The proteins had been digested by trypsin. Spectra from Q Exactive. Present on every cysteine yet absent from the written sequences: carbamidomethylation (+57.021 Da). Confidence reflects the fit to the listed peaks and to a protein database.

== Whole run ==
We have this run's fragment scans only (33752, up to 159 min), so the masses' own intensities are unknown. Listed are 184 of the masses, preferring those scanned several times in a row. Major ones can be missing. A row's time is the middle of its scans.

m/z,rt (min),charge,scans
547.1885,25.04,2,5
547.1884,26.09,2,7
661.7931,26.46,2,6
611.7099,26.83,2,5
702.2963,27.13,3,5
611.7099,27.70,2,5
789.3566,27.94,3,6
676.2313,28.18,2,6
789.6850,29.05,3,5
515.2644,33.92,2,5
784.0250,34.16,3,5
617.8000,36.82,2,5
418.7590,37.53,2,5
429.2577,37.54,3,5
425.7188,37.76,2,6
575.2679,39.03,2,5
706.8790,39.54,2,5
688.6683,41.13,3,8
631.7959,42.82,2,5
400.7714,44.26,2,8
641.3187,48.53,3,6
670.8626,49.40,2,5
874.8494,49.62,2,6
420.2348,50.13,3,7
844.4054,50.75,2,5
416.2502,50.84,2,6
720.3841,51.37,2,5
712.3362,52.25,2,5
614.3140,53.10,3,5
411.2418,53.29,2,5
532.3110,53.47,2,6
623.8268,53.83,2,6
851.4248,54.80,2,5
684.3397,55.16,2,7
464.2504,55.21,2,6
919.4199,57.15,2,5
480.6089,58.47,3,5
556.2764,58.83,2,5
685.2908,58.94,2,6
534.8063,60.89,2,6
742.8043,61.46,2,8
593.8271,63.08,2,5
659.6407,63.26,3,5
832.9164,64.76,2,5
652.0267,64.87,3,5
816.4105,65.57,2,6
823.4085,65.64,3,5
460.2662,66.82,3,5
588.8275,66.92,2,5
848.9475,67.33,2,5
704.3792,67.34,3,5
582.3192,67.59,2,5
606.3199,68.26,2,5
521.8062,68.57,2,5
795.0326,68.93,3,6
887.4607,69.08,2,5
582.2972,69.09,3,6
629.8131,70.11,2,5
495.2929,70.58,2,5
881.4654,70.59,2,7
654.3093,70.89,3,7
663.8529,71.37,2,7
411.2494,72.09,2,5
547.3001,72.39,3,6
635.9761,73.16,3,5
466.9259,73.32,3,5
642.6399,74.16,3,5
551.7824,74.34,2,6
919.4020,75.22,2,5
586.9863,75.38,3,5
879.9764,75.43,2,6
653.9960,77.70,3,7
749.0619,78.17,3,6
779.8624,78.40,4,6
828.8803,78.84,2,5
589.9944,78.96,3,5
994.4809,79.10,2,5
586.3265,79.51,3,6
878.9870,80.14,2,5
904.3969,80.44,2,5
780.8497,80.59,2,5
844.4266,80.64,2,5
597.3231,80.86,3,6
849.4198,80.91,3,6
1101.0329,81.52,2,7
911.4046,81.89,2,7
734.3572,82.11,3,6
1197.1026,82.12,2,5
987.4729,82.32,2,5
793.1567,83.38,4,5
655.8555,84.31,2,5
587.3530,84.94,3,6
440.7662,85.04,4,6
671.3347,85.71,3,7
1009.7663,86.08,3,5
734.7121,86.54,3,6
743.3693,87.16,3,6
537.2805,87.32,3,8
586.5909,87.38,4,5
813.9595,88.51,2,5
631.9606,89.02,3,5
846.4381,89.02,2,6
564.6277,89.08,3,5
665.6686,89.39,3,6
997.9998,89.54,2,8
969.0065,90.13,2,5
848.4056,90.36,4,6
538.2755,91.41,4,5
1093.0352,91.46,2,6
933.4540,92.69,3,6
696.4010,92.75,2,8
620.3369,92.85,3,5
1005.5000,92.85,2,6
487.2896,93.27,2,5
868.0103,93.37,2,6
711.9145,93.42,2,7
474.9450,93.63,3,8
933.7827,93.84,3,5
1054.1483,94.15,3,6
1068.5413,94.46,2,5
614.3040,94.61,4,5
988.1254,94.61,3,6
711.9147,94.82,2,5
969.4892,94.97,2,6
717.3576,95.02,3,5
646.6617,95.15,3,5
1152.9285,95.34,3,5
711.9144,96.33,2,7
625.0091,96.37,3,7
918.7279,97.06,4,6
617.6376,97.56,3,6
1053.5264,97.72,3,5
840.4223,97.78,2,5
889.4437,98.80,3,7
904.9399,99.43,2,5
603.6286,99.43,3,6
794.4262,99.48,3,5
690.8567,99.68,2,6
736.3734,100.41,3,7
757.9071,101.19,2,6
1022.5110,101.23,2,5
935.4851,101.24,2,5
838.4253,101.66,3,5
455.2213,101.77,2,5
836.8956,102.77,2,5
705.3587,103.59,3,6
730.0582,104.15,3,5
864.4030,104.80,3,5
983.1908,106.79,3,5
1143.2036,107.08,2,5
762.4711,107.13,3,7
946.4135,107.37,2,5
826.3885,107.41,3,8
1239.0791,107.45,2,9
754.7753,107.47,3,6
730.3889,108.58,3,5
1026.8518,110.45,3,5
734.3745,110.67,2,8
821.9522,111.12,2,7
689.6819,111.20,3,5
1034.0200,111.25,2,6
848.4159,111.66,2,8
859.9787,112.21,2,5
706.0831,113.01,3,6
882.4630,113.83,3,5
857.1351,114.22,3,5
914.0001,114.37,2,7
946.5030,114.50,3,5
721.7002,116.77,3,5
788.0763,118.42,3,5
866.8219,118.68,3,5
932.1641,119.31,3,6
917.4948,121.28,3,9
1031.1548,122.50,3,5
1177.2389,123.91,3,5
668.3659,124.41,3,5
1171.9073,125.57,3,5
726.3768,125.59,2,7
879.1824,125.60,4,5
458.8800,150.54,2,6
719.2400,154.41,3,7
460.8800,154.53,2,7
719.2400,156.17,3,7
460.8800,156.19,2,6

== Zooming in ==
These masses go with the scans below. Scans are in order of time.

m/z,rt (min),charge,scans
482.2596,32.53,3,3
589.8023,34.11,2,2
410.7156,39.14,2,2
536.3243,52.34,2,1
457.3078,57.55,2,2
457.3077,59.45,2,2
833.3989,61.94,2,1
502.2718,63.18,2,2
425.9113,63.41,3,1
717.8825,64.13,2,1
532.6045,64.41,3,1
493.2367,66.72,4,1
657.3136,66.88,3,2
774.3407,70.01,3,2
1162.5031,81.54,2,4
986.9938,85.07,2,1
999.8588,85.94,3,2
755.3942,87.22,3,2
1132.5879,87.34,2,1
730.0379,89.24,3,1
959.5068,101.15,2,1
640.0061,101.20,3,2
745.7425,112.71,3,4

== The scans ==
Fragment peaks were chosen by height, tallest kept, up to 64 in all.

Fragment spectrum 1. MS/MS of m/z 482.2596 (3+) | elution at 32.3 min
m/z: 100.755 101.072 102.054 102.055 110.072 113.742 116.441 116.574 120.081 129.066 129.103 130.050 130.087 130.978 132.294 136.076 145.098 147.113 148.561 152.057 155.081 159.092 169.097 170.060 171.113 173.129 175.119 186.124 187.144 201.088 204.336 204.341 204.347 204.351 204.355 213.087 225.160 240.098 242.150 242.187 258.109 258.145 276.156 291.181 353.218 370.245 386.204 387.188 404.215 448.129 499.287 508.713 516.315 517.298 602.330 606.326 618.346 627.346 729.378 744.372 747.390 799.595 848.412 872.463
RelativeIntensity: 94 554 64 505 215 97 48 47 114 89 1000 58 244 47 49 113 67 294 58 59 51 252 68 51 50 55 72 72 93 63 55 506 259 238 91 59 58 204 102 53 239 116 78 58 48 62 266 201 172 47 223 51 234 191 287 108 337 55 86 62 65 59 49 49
Peak assignments: 129.103 -> y1-H2O, 101.072 -> imm. Q, 102.055 -> imm. E, 618.346 -> y5, 147.113 -> y1, 386.204 -> y3-H2O, 130.087 -> y1-NH3, 499.287 -> b4, 387.188 -> y3-NH3, 517.298 -> y4, 404.215 -> y3, 258.145 -> y2-H2O, 729.378 -> y6-H2O, 276.156 -> y2, 747.390 -> y6, 370.245 -> b3, 225.160 -> b2-NH3, 627.346 -> b5, 242.187 -> b2, 353.218 -> b3-NH3
Best match: KLQEQAETLQEK, very strong, 99%

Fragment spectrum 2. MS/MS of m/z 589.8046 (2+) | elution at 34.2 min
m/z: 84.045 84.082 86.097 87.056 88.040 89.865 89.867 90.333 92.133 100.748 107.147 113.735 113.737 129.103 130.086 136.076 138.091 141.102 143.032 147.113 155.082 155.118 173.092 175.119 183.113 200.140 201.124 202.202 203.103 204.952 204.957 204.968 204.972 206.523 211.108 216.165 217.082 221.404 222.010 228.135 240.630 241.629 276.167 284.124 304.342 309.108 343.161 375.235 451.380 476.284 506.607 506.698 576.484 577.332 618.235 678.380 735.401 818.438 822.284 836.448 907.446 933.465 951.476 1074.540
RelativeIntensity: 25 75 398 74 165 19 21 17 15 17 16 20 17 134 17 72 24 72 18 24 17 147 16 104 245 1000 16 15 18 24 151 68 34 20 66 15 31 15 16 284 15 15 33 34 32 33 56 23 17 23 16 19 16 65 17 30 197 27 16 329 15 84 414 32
Peak assignments: 200.140 -> a2, 951.476 -> y9, 86.097 -> imm. L/I, 836.448 -> y8, 228.135 -> b2, 183.113 -> int TV-H2O, 735.401 -> y7, 88.040 -> imm. D, 175.119 -> y1, 933.465 -> y9-H2O, 87.056 -> a1, 211.108 -> b2-NH3, 577.332 -> y5, 343.161 -> b3, 276.167 -> y2, 217.082 -> int DT, 678.380 -> y6, 818.438 -> y8-H2O, 375.235 -> y3, 476.284 -> y4, 203.103 -> int TT, 201.124 -> int TV
Best match: NLDTGTTTVTR, very strong, 99%

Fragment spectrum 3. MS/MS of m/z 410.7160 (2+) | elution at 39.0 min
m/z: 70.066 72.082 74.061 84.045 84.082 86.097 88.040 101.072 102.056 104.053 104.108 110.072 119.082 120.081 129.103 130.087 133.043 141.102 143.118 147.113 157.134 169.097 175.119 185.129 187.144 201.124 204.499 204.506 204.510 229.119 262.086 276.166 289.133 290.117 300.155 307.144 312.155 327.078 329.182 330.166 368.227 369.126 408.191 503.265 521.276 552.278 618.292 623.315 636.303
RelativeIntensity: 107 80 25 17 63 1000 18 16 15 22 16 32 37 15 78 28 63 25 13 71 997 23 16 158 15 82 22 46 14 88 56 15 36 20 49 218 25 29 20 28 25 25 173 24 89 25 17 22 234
Peak assignments: 86.097 -> imm. L/I, 157.134 -> a2, 636.303 -> y5, 307.144 -> y2, 408.191 -> y3, 185.129 -> b2, 521.276 -> y4, 229.119 -> int LD, 201.124 -> int LD-CO, 129.103 -> y1-H2O, 147.113 -> y1, 84.082 -> imm. K-NH3, 133.043 -> imm. C(cam), 262.086 -> int TC, 300.155 -> b3, 289.133 -> y2-H2O, 130.087 -> y1-NH3, 330.166 -> int DLT, 312.155 -> int DLT-H2O, 74.061 -> imm. T, 503.265 -> y4-H2O, 290.117 -> y2-NH3, 88.040 -> imm. D, 618.292 -> y5-H2O
Best match: ALDLTCK, very strong, 99%

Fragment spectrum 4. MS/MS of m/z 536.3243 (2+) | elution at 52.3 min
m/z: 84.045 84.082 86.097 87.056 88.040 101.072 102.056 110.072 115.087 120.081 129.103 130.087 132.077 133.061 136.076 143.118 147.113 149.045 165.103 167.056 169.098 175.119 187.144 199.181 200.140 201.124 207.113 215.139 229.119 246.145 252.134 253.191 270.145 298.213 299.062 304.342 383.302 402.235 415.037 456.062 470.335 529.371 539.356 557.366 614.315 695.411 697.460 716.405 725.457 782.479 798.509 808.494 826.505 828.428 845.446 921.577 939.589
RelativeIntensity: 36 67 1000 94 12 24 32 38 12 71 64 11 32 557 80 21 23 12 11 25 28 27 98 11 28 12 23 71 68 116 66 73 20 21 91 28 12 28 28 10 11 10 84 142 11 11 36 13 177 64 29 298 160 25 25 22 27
Peak assignments: none made
Best match: no peptide assigned

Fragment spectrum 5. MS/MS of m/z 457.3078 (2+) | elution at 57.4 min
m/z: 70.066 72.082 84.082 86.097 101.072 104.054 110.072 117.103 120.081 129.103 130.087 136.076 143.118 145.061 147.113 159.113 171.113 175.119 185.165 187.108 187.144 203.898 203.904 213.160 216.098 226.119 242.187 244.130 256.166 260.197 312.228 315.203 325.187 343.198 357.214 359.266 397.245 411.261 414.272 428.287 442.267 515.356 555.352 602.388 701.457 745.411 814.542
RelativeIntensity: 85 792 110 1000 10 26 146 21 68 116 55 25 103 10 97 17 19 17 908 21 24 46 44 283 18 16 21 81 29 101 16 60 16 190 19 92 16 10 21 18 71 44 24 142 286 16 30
Peak assignments: 86.097 -> imm. L/I, 185.165 -> a2, 72.082 -> imm. V, 701.457 -> y7, 213.160 -> b2, 343.198 -> int VSGV, 602.388 -> y6, 129.103 -> y1-H2O, 84.082 -> imm. K-NH3, 260.197 -> y2, 147.113 -> y1, 359.266 -> y3, 244.130 -> int VSG, 130.087 -> y1-NH3, 515.356 -> y5, 814.542 -> y8, 256.166 -> int GVV, 555.352 -> b6, 187.108 -> int VS, 242.187 -> y2-H2O, 357.214 -> int IVSG, 159.113 -> int VS-CO, 312.228 -> b3, 226.119 -> int VSG-H2O, 145.061 -> int SG
Best match: VIVSGVVLK, very strong, 99%

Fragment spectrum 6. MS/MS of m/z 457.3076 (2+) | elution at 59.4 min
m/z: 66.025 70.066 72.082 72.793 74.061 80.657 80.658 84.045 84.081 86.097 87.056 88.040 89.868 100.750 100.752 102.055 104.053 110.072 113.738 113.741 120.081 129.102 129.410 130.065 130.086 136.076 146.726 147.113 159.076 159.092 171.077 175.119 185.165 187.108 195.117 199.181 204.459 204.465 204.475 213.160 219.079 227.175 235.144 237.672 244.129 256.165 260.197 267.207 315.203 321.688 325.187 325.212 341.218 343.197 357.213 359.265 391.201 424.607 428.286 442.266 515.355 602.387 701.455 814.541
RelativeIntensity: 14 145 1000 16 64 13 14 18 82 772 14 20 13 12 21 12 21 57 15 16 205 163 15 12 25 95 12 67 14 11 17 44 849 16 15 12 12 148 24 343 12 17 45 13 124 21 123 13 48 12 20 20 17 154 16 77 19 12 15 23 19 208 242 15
The same precursor as scan 5, but 2 min later. Shared peaks include scan 5's b2, y1, y2, y3, y5, y6, y7 and y8.
Peak assignments: 72.082 -> imm. V, 185.165 -> a2, 86.097 -> imm. L/I, 213.160 -> b2, 701.455 -> y7, 602.387 -> y6, 129.102 -> y1-H2O, 343.197 -> int VSGV, 244.129 -> int VSG, 260.197 -> y2, 84.081 -> imm. K-NH3, 359.265 -> y3, 147.113 -> y1, 130.086 -> y1-NH3, 256.165 -> int GVV, 515.355 -> y5, 187.108 -> int VS, 357.213 -> int IVSG, 814.541 -> y8
Best match: VIVSGVVLK, very strong, 99%

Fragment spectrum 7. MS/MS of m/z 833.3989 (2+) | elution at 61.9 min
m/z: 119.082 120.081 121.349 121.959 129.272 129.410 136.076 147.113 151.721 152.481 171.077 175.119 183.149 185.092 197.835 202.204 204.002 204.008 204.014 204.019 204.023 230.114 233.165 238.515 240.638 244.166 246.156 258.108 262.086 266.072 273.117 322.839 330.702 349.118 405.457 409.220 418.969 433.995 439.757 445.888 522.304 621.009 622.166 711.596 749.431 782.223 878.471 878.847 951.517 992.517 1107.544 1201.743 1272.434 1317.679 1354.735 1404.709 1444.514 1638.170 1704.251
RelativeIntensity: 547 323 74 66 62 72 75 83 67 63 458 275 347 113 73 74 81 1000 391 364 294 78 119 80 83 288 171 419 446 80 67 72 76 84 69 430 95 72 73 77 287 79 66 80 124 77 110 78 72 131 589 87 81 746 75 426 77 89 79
Peak assignments: 1317.679 -> y11, 1107.544 -> y9, 262.086 -> b2, 409.220 -> y3, 1404.709 -> y12, 522.304 -> y4, 175.119 -> y1, 246.156 -> y2, 992.517 -> y8, 749.431 -> y6, 878.471 -> y7, 349.118 -> b3, 136.076 -> imm. Y
Best match: TCSPIDNENIIYAR, very strong, 99%

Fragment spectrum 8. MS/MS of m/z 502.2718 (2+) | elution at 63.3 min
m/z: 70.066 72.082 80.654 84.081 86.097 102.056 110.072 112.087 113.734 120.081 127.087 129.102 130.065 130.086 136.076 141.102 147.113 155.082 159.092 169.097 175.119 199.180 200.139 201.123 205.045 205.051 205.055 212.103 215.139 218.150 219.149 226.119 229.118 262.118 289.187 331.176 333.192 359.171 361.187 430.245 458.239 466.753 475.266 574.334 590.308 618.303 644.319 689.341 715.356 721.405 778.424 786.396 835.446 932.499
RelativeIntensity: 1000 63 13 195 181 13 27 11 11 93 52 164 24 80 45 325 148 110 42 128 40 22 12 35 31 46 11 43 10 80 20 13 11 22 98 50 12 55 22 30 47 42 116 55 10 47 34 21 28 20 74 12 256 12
Peak assignments: 70.066 -> imm. P, 141.102 -> a2, 835.446 -> y8, 84.081 -> imm. K-NH3, 129.102 -> y1-H2O, 147.113 -> y1, 169.097 -> b2, 475.266 -> y4, 155.082 -> int PG, 289.187 -> y3, 120.081 -> imm. F, 218.150 -> y2, 130.086 -> y1-NH3, 778.424 -> y7, 72.082 -> imm. V, 359.171 -> int PGGF, 574.334 -> y5, 127.087 -> int PG-CO, 458.239 -> y4-NH3, 212.103 -> int PGG, 159.092 -> imm. W, 466.753 -> y9(2+), 201.123 -> y2-NH3, 644.319 -> int PGGFVW, 715.356 -> b7, 361.187 -> int GGFV, 262.118 -> int GGF, 721.405 -> y6, 226.119 -> b3, 200.139 -> y2-H2O, 932.499 -> y9, 786.396 -> b8
Best match: APGGFVWAAK, very strong, 99%

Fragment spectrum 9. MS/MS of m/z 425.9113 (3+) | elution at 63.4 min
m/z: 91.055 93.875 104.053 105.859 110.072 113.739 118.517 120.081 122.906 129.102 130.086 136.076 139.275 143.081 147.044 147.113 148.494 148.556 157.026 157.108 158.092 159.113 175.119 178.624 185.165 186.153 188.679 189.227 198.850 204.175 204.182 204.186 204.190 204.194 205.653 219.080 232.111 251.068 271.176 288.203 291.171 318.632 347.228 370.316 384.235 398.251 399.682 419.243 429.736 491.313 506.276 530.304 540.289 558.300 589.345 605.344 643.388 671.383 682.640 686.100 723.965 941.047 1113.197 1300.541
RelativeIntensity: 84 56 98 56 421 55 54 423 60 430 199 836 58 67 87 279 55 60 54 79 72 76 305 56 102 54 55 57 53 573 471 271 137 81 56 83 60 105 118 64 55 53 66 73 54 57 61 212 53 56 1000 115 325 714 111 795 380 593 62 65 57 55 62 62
Peak assignments: 506.276 -> y4, 605.344 -> y5, 558.300 -> b5, 671.383 -> b6, 643.388 -> a6, 540.289 -> b5-H2O, 175.119 -> y1, 419.243 -> y3, 271.176 -> y2-NH3, 530.304 -> a5, 104.053 -> imm. M, 157.108 -> y1-H2O, 158.092 -> y1-NH3, 288.203 -> y2, 384.235 -> b3
Best match: RQVSSIVSMLR, very strong, 99%

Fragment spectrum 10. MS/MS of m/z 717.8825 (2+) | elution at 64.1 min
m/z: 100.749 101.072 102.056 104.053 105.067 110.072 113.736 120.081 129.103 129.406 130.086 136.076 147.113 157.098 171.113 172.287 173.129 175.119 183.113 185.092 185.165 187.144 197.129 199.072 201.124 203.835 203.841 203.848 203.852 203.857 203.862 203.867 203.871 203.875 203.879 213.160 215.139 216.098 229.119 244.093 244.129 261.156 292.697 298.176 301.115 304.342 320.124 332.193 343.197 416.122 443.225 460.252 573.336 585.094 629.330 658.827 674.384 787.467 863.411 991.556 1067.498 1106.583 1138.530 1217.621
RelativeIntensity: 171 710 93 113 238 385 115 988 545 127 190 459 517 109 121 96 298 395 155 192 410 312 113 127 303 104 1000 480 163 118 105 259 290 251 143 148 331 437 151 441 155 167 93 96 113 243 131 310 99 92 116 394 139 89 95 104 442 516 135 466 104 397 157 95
Peak assignments: 120.081 -> imm. F, 101.072 -> imm. Q, 129.103 -> y1-H2O, 147.113 -> y1, 787.467 -> y7, 991.556 -> y9, 674.384 -> y6, 1106.583 -> y10, 460.252 -> y4, 332.193 -> y3, 201.124 -> b2, 173.129 -> a2, 130.086 -> y1-NH3, 261.156 -> y2, 244.129 -> y2-NH3, 183.113 -> b2-H2O, 573.336 -> y5, 320.124 -> int DGF, 443.225 -> y4-NH3, 301.115 -> int QDG, 343.197 -> int TIQ, 1217.621 -> y11-NH3
Best match: ISQDGFLTIQANK, very strong, 99%

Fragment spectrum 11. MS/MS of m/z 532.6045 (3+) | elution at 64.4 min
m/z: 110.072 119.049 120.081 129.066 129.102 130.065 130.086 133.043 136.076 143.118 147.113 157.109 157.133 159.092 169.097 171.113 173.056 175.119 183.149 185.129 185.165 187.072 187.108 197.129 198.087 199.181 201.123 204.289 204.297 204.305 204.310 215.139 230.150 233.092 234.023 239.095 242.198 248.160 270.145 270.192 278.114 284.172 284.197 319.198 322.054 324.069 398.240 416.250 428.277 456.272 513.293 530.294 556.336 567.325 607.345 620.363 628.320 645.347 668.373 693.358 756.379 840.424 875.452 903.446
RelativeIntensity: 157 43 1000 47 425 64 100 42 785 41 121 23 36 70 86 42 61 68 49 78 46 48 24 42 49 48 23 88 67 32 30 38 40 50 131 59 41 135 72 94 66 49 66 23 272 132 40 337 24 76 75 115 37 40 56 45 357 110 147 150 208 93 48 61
Peak assignments: 120.081 -> imm. F, 136.076 -> imm. Y, 129.102 -> y1-H2O, 628.320 -> b5, 416.250 -> y4, 756.379 -> b6, 693.358 -> y6, 248.160 -> y2, 147.113 -> y1, 530.294 -> y5, 130.086 -> y1-NH3, 270.192 -> b2, 840.424 -> y7, 169.097 -> int PA, 456.272 -> b3, 513.293 -> b4, 270.145 -> int PAT, 159.092 -> imm. W, 278.114 -> int YN, 903.446 -> b7, 173.056 -> int GD, 875.452 -> a7, 242.198 -> a2, 230.150 -> y2-H2O, 398.240 -> y4-H2O, 428.277 -> a3, 319.198 -> y3
Best match: RLWGDQFYNPATK, very strong, 99%

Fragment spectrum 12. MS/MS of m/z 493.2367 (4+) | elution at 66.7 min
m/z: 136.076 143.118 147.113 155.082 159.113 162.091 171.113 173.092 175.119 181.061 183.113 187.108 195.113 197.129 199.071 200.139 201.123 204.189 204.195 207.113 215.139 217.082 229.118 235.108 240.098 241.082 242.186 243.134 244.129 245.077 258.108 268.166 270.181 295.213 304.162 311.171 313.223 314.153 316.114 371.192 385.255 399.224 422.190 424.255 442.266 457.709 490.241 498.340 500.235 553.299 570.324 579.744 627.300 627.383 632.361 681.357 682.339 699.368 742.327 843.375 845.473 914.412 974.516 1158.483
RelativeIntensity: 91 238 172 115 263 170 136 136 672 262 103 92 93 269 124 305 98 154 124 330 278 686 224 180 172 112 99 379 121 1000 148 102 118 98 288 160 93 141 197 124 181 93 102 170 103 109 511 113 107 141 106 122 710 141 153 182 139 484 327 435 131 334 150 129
Peak assignments: 245.077 -> int DE, 627.300 -> y4, 217.082 -> int TD, 175.119 -> y1, 490.241 -> y3, 699.368 -> b6, 843.375 -> y6, 243.134 -> int LE, 914.412 -> y7, 742.327 -> y5, 200.139 -> b2, 304.162 -> y2, 215.139 -> int LE-CO, 229.118 -> int ID, 316.114 -> int DEA, 681.357 -> b6-H2O, 240.098 -> int EQ-H2O, 424.255 -> b4-H2O, 258.108 -> int EQ, 553.299 -> b5-NH3, 314.153 -> y4(2+), 682.339 -> b6-NH3, 173.092 -> int AT, 1158.483 -> y9, 371.192 -> int LEQ, 199.071 -> int TD-H2O, 579.744 -> y9(2+), 155.082 -> int AT-H2O, 457.709 -> y7(2+), 500.235 -> int LEQE, 570.324 -> b5, 183.113 -> b2-NH3, 442.266 -> b4, 422.190 -> y6(2+), 242.186 -> int KL, 201.123 -> int ID-CO, 295.213 -> b3-H2O, 313.223 -> b3
Best match: AKLEQEIDEATDHWER, very strong, 99%

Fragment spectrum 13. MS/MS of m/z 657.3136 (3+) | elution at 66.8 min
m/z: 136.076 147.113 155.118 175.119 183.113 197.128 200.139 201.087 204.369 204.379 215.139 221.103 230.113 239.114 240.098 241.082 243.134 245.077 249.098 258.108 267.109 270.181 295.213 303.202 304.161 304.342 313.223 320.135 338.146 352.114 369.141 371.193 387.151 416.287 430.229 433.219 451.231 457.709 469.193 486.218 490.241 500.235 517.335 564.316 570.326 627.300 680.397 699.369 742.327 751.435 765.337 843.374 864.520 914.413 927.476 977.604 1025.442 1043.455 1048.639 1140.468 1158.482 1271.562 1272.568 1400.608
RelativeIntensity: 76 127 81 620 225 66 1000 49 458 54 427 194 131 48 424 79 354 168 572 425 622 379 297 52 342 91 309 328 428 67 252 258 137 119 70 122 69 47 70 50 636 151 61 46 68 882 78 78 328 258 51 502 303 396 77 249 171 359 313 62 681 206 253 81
The same neutral mass as scan 12, in a different charge state and at about the same time. The peaks in common include that scan's y2, y3, y4, y5, y6, y7, y7(2+) and y9.
Peak assignments: 200.139 -> b2, 627.300 -> y4, 1158.482 -> y9, 490.241 -> y3, 175.119 -> y1, 843.374 -> y6, 215.139 -> int LE-CO, 258.108 -> int EQ, 240.098 -> int EQ-H2O, 914.413 -> y7, 1043.455 -> y8, 243.134 -> int LE, 304.161 -> y2, 742.327 -> y5, 313.223 -> b3, 295.213 -> b3-H2O, 371.193 -> int LEQ, 1272.568 -> y10 13C, 369.141 -> int EQE-H2O, 183.113 -> b2-NH3, 1271.562 -> y10, 1025.442 -> y8-H2O, 245.077 -> int DE, 500.235 -> int LEQE, 387.151 -> int EQE, 230.113 -> int EQ-CO, 1400.608 -> y11, 699.369 -> b6, 927.476 -> b8, 570.326 -> b5, 1140.468 -> y9-H2O, 486.218 -> int QEID, 201.087 -> int EA, 457.709 -> y7(2+)
Best match: AKLEQEIDEATDHWER, very strong, 99%

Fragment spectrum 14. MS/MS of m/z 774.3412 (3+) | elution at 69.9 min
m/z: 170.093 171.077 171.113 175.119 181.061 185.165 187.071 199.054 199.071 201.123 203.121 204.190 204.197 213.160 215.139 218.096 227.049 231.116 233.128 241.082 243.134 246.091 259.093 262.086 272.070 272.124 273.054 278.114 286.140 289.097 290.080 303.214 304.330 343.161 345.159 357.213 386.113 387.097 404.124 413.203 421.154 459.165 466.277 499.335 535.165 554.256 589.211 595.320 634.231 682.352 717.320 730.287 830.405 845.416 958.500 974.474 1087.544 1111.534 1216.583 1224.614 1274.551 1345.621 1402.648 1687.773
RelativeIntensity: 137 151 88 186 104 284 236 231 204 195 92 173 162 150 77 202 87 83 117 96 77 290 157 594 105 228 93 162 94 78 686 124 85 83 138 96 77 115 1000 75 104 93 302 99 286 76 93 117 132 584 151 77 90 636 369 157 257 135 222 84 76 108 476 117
Peak assignments: 404.124 -> b3, 290.080 -> b2, 845.416 -> y6, 262.086 -> a2, 682.352 -> y5, 1402.648 -> y11, 958.500 -> y7, 466.277 -> y3, 246.091 -> int NM, 535.165 -> b4, 1087.544 -> y8, 187.071 -> int GE, 272.124 -> int VGD, 1216.583 -> y9, 218.096 -> int NM-CO, 259.093 -> int EE, 345.159 -> int NMV, 634.231 -> b5, 303.214 -> y2, 595.320 -> y4, 1687.773 -> y14, 387.097 -> b3-NH3, 1345.621 -> y10, 272.070 -> b2-H2O, 241.082 -> int EE-H2O, 286.140 -> int GDI, 203.121 -> int MV-CO, 171.113 -> int IG, 231.116 -> int MV, 343.161 -> int GDIG, 243.134 -> int EL, 386.113 -> b3-H2O, 215.139 -> int EL-CO
Best match: CENMVGDIGEEELYSEYRK, very strong, 99%
Probably mixed in: VIETDPTPYCIVAPDTVIHCEGEPVKR (4+, m/z 774.64): 175.119 -> y1, 213.160 -> b2, 499.335 -> y4, 974.474 -> y8, 1111.534 -> y9, 1224.614 -> y10

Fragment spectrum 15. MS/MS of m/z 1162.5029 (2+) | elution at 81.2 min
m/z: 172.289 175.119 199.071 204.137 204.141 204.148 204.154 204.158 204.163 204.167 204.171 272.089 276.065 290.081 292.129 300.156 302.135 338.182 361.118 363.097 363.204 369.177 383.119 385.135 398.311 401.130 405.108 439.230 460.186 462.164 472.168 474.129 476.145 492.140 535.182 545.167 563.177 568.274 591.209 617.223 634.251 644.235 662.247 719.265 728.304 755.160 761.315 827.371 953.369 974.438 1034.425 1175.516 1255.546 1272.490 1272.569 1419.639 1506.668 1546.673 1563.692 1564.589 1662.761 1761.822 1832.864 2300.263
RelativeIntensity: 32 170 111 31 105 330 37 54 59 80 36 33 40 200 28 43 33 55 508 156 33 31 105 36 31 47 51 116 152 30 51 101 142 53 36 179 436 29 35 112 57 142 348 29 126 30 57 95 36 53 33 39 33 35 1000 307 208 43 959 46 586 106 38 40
Peak assignments: none made
Best match: none found

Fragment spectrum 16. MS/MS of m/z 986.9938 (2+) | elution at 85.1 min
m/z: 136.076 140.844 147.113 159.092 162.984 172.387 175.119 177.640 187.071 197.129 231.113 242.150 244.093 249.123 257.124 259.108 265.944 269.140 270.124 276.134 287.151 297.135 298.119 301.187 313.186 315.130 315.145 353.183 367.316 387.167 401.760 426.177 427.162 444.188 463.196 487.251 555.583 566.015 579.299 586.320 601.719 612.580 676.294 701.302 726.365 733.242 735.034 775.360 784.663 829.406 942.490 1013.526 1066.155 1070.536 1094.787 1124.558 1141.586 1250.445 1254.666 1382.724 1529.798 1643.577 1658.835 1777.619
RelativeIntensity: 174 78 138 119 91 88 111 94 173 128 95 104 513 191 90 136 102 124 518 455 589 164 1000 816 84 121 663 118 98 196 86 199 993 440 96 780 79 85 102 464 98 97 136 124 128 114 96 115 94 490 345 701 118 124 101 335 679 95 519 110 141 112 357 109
Peak assignments: 298.119 -> b2-NH3, 427.162 -> b3-NH3, 301.187 -> y3, 487.251 -> y5, 1013.526 -> y10, 1141.586 -> y11, 315.145 -> b2, 287.151 -> a2, 1254.666 -> y12, 244.093 -> int NE, 829.406 -> y8, 586.320 -> y6, 276.134 -> int FQ, 444.188 -> b3, 1658.835 -> y15, 942.490 -> y9, 1124.558 -> y11-NH3, 426.177 -> b3-H2O, 187.071 -> int GE, 297.135 -> b2-H2O, 1529.798 -> y14, 147.113 -> y1, 701.302 -> b5-H2O, 159.092 -> imm. W, 1382.724 -> y13, 242.150 -> int QI, 463.196 -> int WEF, 313.186 -> int IQA
Best match: QWEFQIQAINEVGEGPK, very strong, 99%

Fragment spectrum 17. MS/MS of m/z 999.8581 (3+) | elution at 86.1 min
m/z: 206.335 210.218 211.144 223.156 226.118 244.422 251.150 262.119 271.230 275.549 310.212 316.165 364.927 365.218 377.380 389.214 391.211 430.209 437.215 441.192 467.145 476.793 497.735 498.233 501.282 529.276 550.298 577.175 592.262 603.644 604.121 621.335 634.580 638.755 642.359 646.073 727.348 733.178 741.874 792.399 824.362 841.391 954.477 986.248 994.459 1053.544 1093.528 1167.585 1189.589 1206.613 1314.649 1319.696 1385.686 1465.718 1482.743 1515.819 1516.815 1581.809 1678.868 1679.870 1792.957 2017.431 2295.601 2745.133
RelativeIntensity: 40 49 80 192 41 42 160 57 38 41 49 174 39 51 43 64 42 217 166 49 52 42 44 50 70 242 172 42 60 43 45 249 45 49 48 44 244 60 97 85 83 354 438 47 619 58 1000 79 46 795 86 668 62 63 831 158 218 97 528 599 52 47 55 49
Peak assignments: 1093.528 -> b11, 1482.743 -> y15, 1206.613 -> b12, 1319.696 -> b13, 994.459 -> b10, 1679.870 -> y17 13C, 1678.868 -> y17, 954.477 -> y10, 841.391 -> y9, 621.335 -> b6, 727.348 -> y8, 529.276 -> int PAFNV, 1516.815 -> b15 13C, 430.209 -> int PAFN, 223.156 -> a2, 316.165 -> int PAF, 550.298 -> b5, 437.215 -> b4, 251.150 -> b2, 1515.819 -> b15, 741.874 -> y15(2+), 1581.809 -> y16, 1314.649 -> y13, 792.399 -> b8, 824.362 -> y9-NH3, 211.144 -> int LP, 1167.585 -> y12, 389.214 -> y4, 1465.718 -> y15-NH3, 1385.686 -> y14, 1053.544 -> y11, 262.119 -> int FN, 365.218 -> int PVPA, 498.233 -> b10(2+) 13C, 310.212 -> int LPV, 642.359 -> int PAFNVI, 1189.589 -> b12-NH3, 497.735 -> b10(2+)
Best match: HIADLAGNSN(+0.98)VILPVPAFNVINGGSHAGNK, strong, 95%

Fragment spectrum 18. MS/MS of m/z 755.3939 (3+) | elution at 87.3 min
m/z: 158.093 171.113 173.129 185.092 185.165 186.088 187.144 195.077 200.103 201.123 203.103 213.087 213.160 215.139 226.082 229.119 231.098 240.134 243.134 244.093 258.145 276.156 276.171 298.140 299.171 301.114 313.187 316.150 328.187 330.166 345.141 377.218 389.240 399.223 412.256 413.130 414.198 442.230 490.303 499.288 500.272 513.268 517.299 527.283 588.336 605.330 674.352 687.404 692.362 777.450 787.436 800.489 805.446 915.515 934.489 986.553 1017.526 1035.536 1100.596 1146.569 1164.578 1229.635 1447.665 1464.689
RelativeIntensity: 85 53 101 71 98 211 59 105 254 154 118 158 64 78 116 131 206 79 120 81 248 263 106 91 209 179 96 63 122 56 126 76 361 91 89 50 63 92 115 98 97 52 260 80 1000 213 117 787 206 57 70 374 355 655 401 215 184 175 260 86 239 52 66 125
Peak assignments: 588.336 -> y5, 687.404 -> y6, 915.515 -> y8, 934.489 -> b8, 800.489 -> y7, 389.240 -> y3, 805.446 -> b7, 276.156 -> y2, 517.299 -> y4, 1100.596 -> y10, 200.103 -> int AQ, 258.145 -> y2-H2O, 1164.578 -> b10, 986.553 -> y9, 605.330 -> b5, 186.088 -> int NA, 299.171 -> int VAQ, 692.362 -> b6, 231.098 -> int ET, 1017.526 -> b9-H2O, 301.114 -> int NAD, 1035.536 -> b9, 213.087 -> int ET-H2O, 201.123 -> int SL, 229.119 -> int ID, 345.141 -> int TEN, 1464.689 -> b13, 328.187 -> int DLV, 243.134 -> int LE, 203.103 -> int ET-CO, 674.352 -> b6-H2O, 226.082 -> int EN-H2O, 490.303 -> b4, 276.171 -> b2, 173.129 -> int SL-CO, 499.288 -> y4-H2O, 185.165 -> int LV-CO, 500.272 -> y4-NH3, 313.187 -> int AQI, 442.230 -> int AQIE, 399.223 -> int ADLV, 298.140 -> int IDS-H2O, 412.256 -> int LVAQ, 1146.569 -> b10-H2O, 158.093 -> int NA-CO, 244.093 -> int EN, 215.139 -> int TI, 377.218 -> b3, 787.436 -> b7-H2O, 1447.665 -> b13-NH3, 213.160 -> int LV, 316.150 -> int IDS, 414.198 -> int NADL, 187.144 -> int TI-CO, 777.450 -> a7, 330.166 -> int TID, 171.113 -> int VA, 1229.635 -> y11
Best match: KFTIDSLETENADLVAQIEK, very strong, 99%

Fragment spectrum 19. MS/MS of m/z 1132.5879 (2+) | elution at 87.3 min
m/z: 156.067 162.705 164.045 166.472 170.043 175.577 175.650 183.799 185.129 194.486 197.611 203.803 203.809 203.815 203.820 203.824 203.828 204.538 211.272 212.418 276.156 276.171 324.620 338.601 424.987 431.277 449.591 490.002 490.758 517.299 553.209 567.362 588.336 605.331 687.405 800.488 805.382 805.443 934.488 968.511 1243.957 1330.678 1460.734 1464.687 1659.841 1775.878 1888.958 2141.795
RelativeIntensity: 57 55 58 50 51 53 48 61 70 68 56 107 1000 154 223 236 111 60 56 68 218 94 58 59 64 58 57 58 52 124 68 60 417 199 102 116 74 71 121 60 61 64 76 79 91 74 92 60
The same neutral mass as scan 18, in a different charge state and at about the same time. Shared peaks include scan 18's b7, b8, b13, y2, y4, y5, y6 and y7.
Peak assignments: 588.336 -> y5, 276.156 -> y2, 605.331 -> b5, 517.299 -> y4, 934.488 -> b8, 800.488 -> y7, 687.405 -> y6, 276.171 -> b2, 1659.841 -> y15, 1464.687 -> b13, 805.443 -> b7, 1330.678 -> y12
Best match: KFTIDSLETENADLVAQIEK, strong, 90%

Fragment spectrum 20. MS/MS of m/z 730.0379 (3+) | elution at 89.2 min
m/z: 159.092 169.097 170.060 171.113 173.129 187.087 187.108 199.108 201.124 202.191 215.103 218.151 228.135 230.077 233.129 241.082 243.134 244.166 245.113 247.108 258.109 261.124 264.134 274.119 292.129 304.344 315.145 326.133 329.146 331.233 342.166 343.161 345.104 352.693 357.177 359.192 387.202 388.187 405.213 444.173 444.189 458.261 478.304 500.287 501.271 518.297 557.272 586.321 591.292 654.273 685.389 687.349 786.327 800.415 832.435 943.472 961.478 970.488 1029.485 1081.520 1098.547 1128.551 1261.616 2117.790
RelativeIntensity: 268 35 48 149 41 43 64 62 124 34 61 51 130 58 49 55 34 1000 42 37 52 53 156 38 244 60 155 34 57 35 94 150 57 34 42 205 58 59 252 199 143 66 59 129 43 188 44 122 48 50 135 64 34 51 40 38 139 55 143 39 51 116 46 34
Peak assignments: 244.166 -> y2, 159.092 -> imm. W, 405.213 -> b3, 292.129 -> b2, 359.192 -> y3, 444.173 -> int VDND, 518.297 -> b4, 264.134 -> a2, 315.145 -> int WQ, 343.161 -> int DVQ, 1029.485 -> y9, 444.189 -> int WQE, 961.478 -> b7, 685.389 -> y6, 228.135 -> int VQ, 500.287 -> b4-H2O, 586.321 -> y5, 1128.551 -> y10, 342.166 -> y3-NH3, 458.261 -> y4, 687.349 -> b5-NH3, 187.108 -> int VD-CO, 215.103 -> int VD, 388.187 -> b3-NH3, 387.202 -> b3-H2O, 230.077 -> int DN, 329.146 -> int VDN, 345.104 -> int DND, 258.109 -> int QE, 800.415 -> y7, 557.272 -> int IWQE, 501.271 -> b4-NH3, 357.177 -> int QEV, 832.435 -> b6, 274.119 -> b2-H2O, 943.472 -> b7-H2O
Best match: QYIIWQEVVDNDVQVDPK, very strong, 99%

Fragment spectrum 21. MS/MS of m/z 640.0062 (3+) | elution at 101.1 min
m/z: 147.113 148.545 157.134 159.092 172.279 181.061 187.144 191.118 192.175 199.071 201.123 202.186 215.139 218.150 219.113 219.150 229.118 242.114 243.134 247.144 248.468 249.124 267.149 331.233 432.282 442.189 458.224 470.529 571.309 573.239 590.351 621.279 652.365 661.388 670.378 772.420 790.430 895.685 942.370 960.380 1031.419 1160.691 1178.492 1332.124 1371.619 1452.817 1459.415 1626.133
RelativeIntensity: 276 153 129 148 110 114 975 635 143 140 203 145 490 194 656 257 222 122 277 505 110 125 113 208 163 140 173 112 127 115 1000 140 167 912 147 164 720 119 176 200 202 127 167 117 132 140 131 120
Peak assignments: 590.351 -> y6, 187.144 -> a2, 661.388 -> y7, 790.430 -> y8, 215.139 -> b2, 243.134 -> int EL, 147.113 -> y1, 229.118 -> int DI, 331.233 -> y3, 201.123 -> y2-NH3, 218.150 -> y2, 458.224 -> b4, 652.365 -> b6-H2O, 772.420 -> y8-H2O, 432.282 -> y4, 670.378 -> b6, 571.309 -> b5
Best match: TLQDIVESELEAGTTLAK, very strong, 99%

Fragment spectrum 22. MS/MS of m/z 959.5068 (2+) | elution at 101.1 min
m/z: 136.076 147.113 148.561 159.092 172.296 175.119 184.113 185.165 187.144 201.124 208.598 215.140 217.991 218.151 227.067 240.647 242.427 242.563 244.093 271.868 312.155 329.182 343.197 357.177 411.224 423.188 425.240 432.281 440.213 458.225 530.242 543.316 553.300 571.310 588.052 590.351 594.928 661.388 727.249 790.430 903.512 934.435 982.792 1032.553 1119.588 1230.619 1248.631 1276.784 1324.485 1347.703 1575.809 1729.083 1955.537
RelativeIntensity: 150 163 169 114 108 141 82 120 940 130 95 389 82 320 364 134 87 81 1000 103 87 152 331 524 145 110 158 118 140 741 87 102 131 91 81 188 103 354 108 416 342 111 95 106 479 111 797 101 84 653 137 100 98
The same neutral mass as scan 21, in a different charge state and at about the same time. The peaks in common include that scan's b4, b5, y1, y2, y4, y6, y7 and y8.
Peak assignments: 244.093 -> int QD, 187.144 -> a2, 1248.631 -> y12, 458.225 -> b4, 1347.703 -> y13, 357.177 -> int LQD, 1119.588 -> y11, 790.430 -> y8, 215.140 -> b2, 661.388 -> y7, 903.512 -> y9, 343.197 -> b3, 218.151 -> y2, 590.351 -> y6, 147.113 -> y1, 440.213 -> b4-H2O, 1575.809 -> y15, 553.300 -> b5-H2O, 201.124 -> y2-NH3, 432.281 -> y4, 1230.619 -> y12-H2O, 1032.553 -> y10, 543.316 -> a5, 571.310 -> b5
Best match: TLQDIVESELEAGTTLAK, very strong, 99%

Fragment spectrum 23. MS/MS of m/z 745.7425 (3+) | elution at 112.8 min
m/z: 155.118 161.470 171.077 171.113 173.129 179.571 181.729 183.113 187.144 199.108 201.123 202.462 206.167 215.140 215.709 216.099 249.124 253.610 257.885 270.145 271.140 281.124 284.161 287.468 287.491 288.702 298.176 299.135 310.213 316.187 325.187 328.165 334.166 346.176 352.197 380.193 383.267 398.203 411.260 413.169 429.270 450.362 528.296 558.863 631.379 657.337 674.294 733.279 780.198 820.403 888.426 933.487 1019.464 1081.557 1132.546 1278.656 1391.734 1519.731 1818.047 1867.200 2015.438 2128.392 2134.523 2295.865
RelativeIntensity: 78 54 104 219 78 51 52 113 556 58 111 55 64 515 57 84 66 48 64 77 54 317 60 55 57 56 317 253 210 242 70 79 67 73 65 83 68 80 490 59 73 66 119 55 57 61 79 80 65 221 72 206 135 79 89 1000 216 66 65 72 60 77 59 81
Peak assignments: none made
Best match: unassigned

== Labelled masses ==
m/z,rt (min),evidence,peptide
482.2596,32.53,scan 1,KLQEQAETLQEK
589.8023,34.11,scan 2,NLDTGTTTVTR
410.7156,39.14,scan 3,ALDLTCK
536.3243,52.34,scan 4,unassigned
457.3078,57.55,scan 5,VIVSGVVLK
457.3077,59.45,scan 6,VIVSGVVLK
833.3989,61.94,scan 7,TCSPIDNENIIYAR
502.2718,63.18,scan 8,APGGFVWAAK
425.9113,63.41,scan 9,RQVSSIVSMLR
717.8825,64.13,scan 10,ISQDGFLTIQANK
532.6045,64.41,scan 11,RLWGDQFYNPATK
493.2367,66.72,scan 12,AKLEQEIDEATDHWER
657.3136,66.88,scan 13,AKLEQEIDEATDHWER
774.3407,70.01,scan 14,CENMVGDIGEEELYSEYRK
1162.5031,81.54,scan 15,unassigned
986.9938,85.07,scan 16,QWEFQIQAINEVGEGPK
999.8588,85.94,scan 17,HIADLAGNSN(+0.98)VILPVPAFNVINGGSHAGNK
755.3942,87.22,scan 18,KFTIDSLETENADLVAQIEK
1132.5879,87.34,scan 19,KFTIDSLETENADLVAQIEK
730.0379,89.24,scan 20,QYIIWQEVVDNDVQVDPK
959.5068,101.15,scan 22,TLQDIVESELEAGTTLAK
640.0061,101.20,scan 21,TLQDIVESELEAGTTLAK
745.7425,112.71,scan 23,unassigned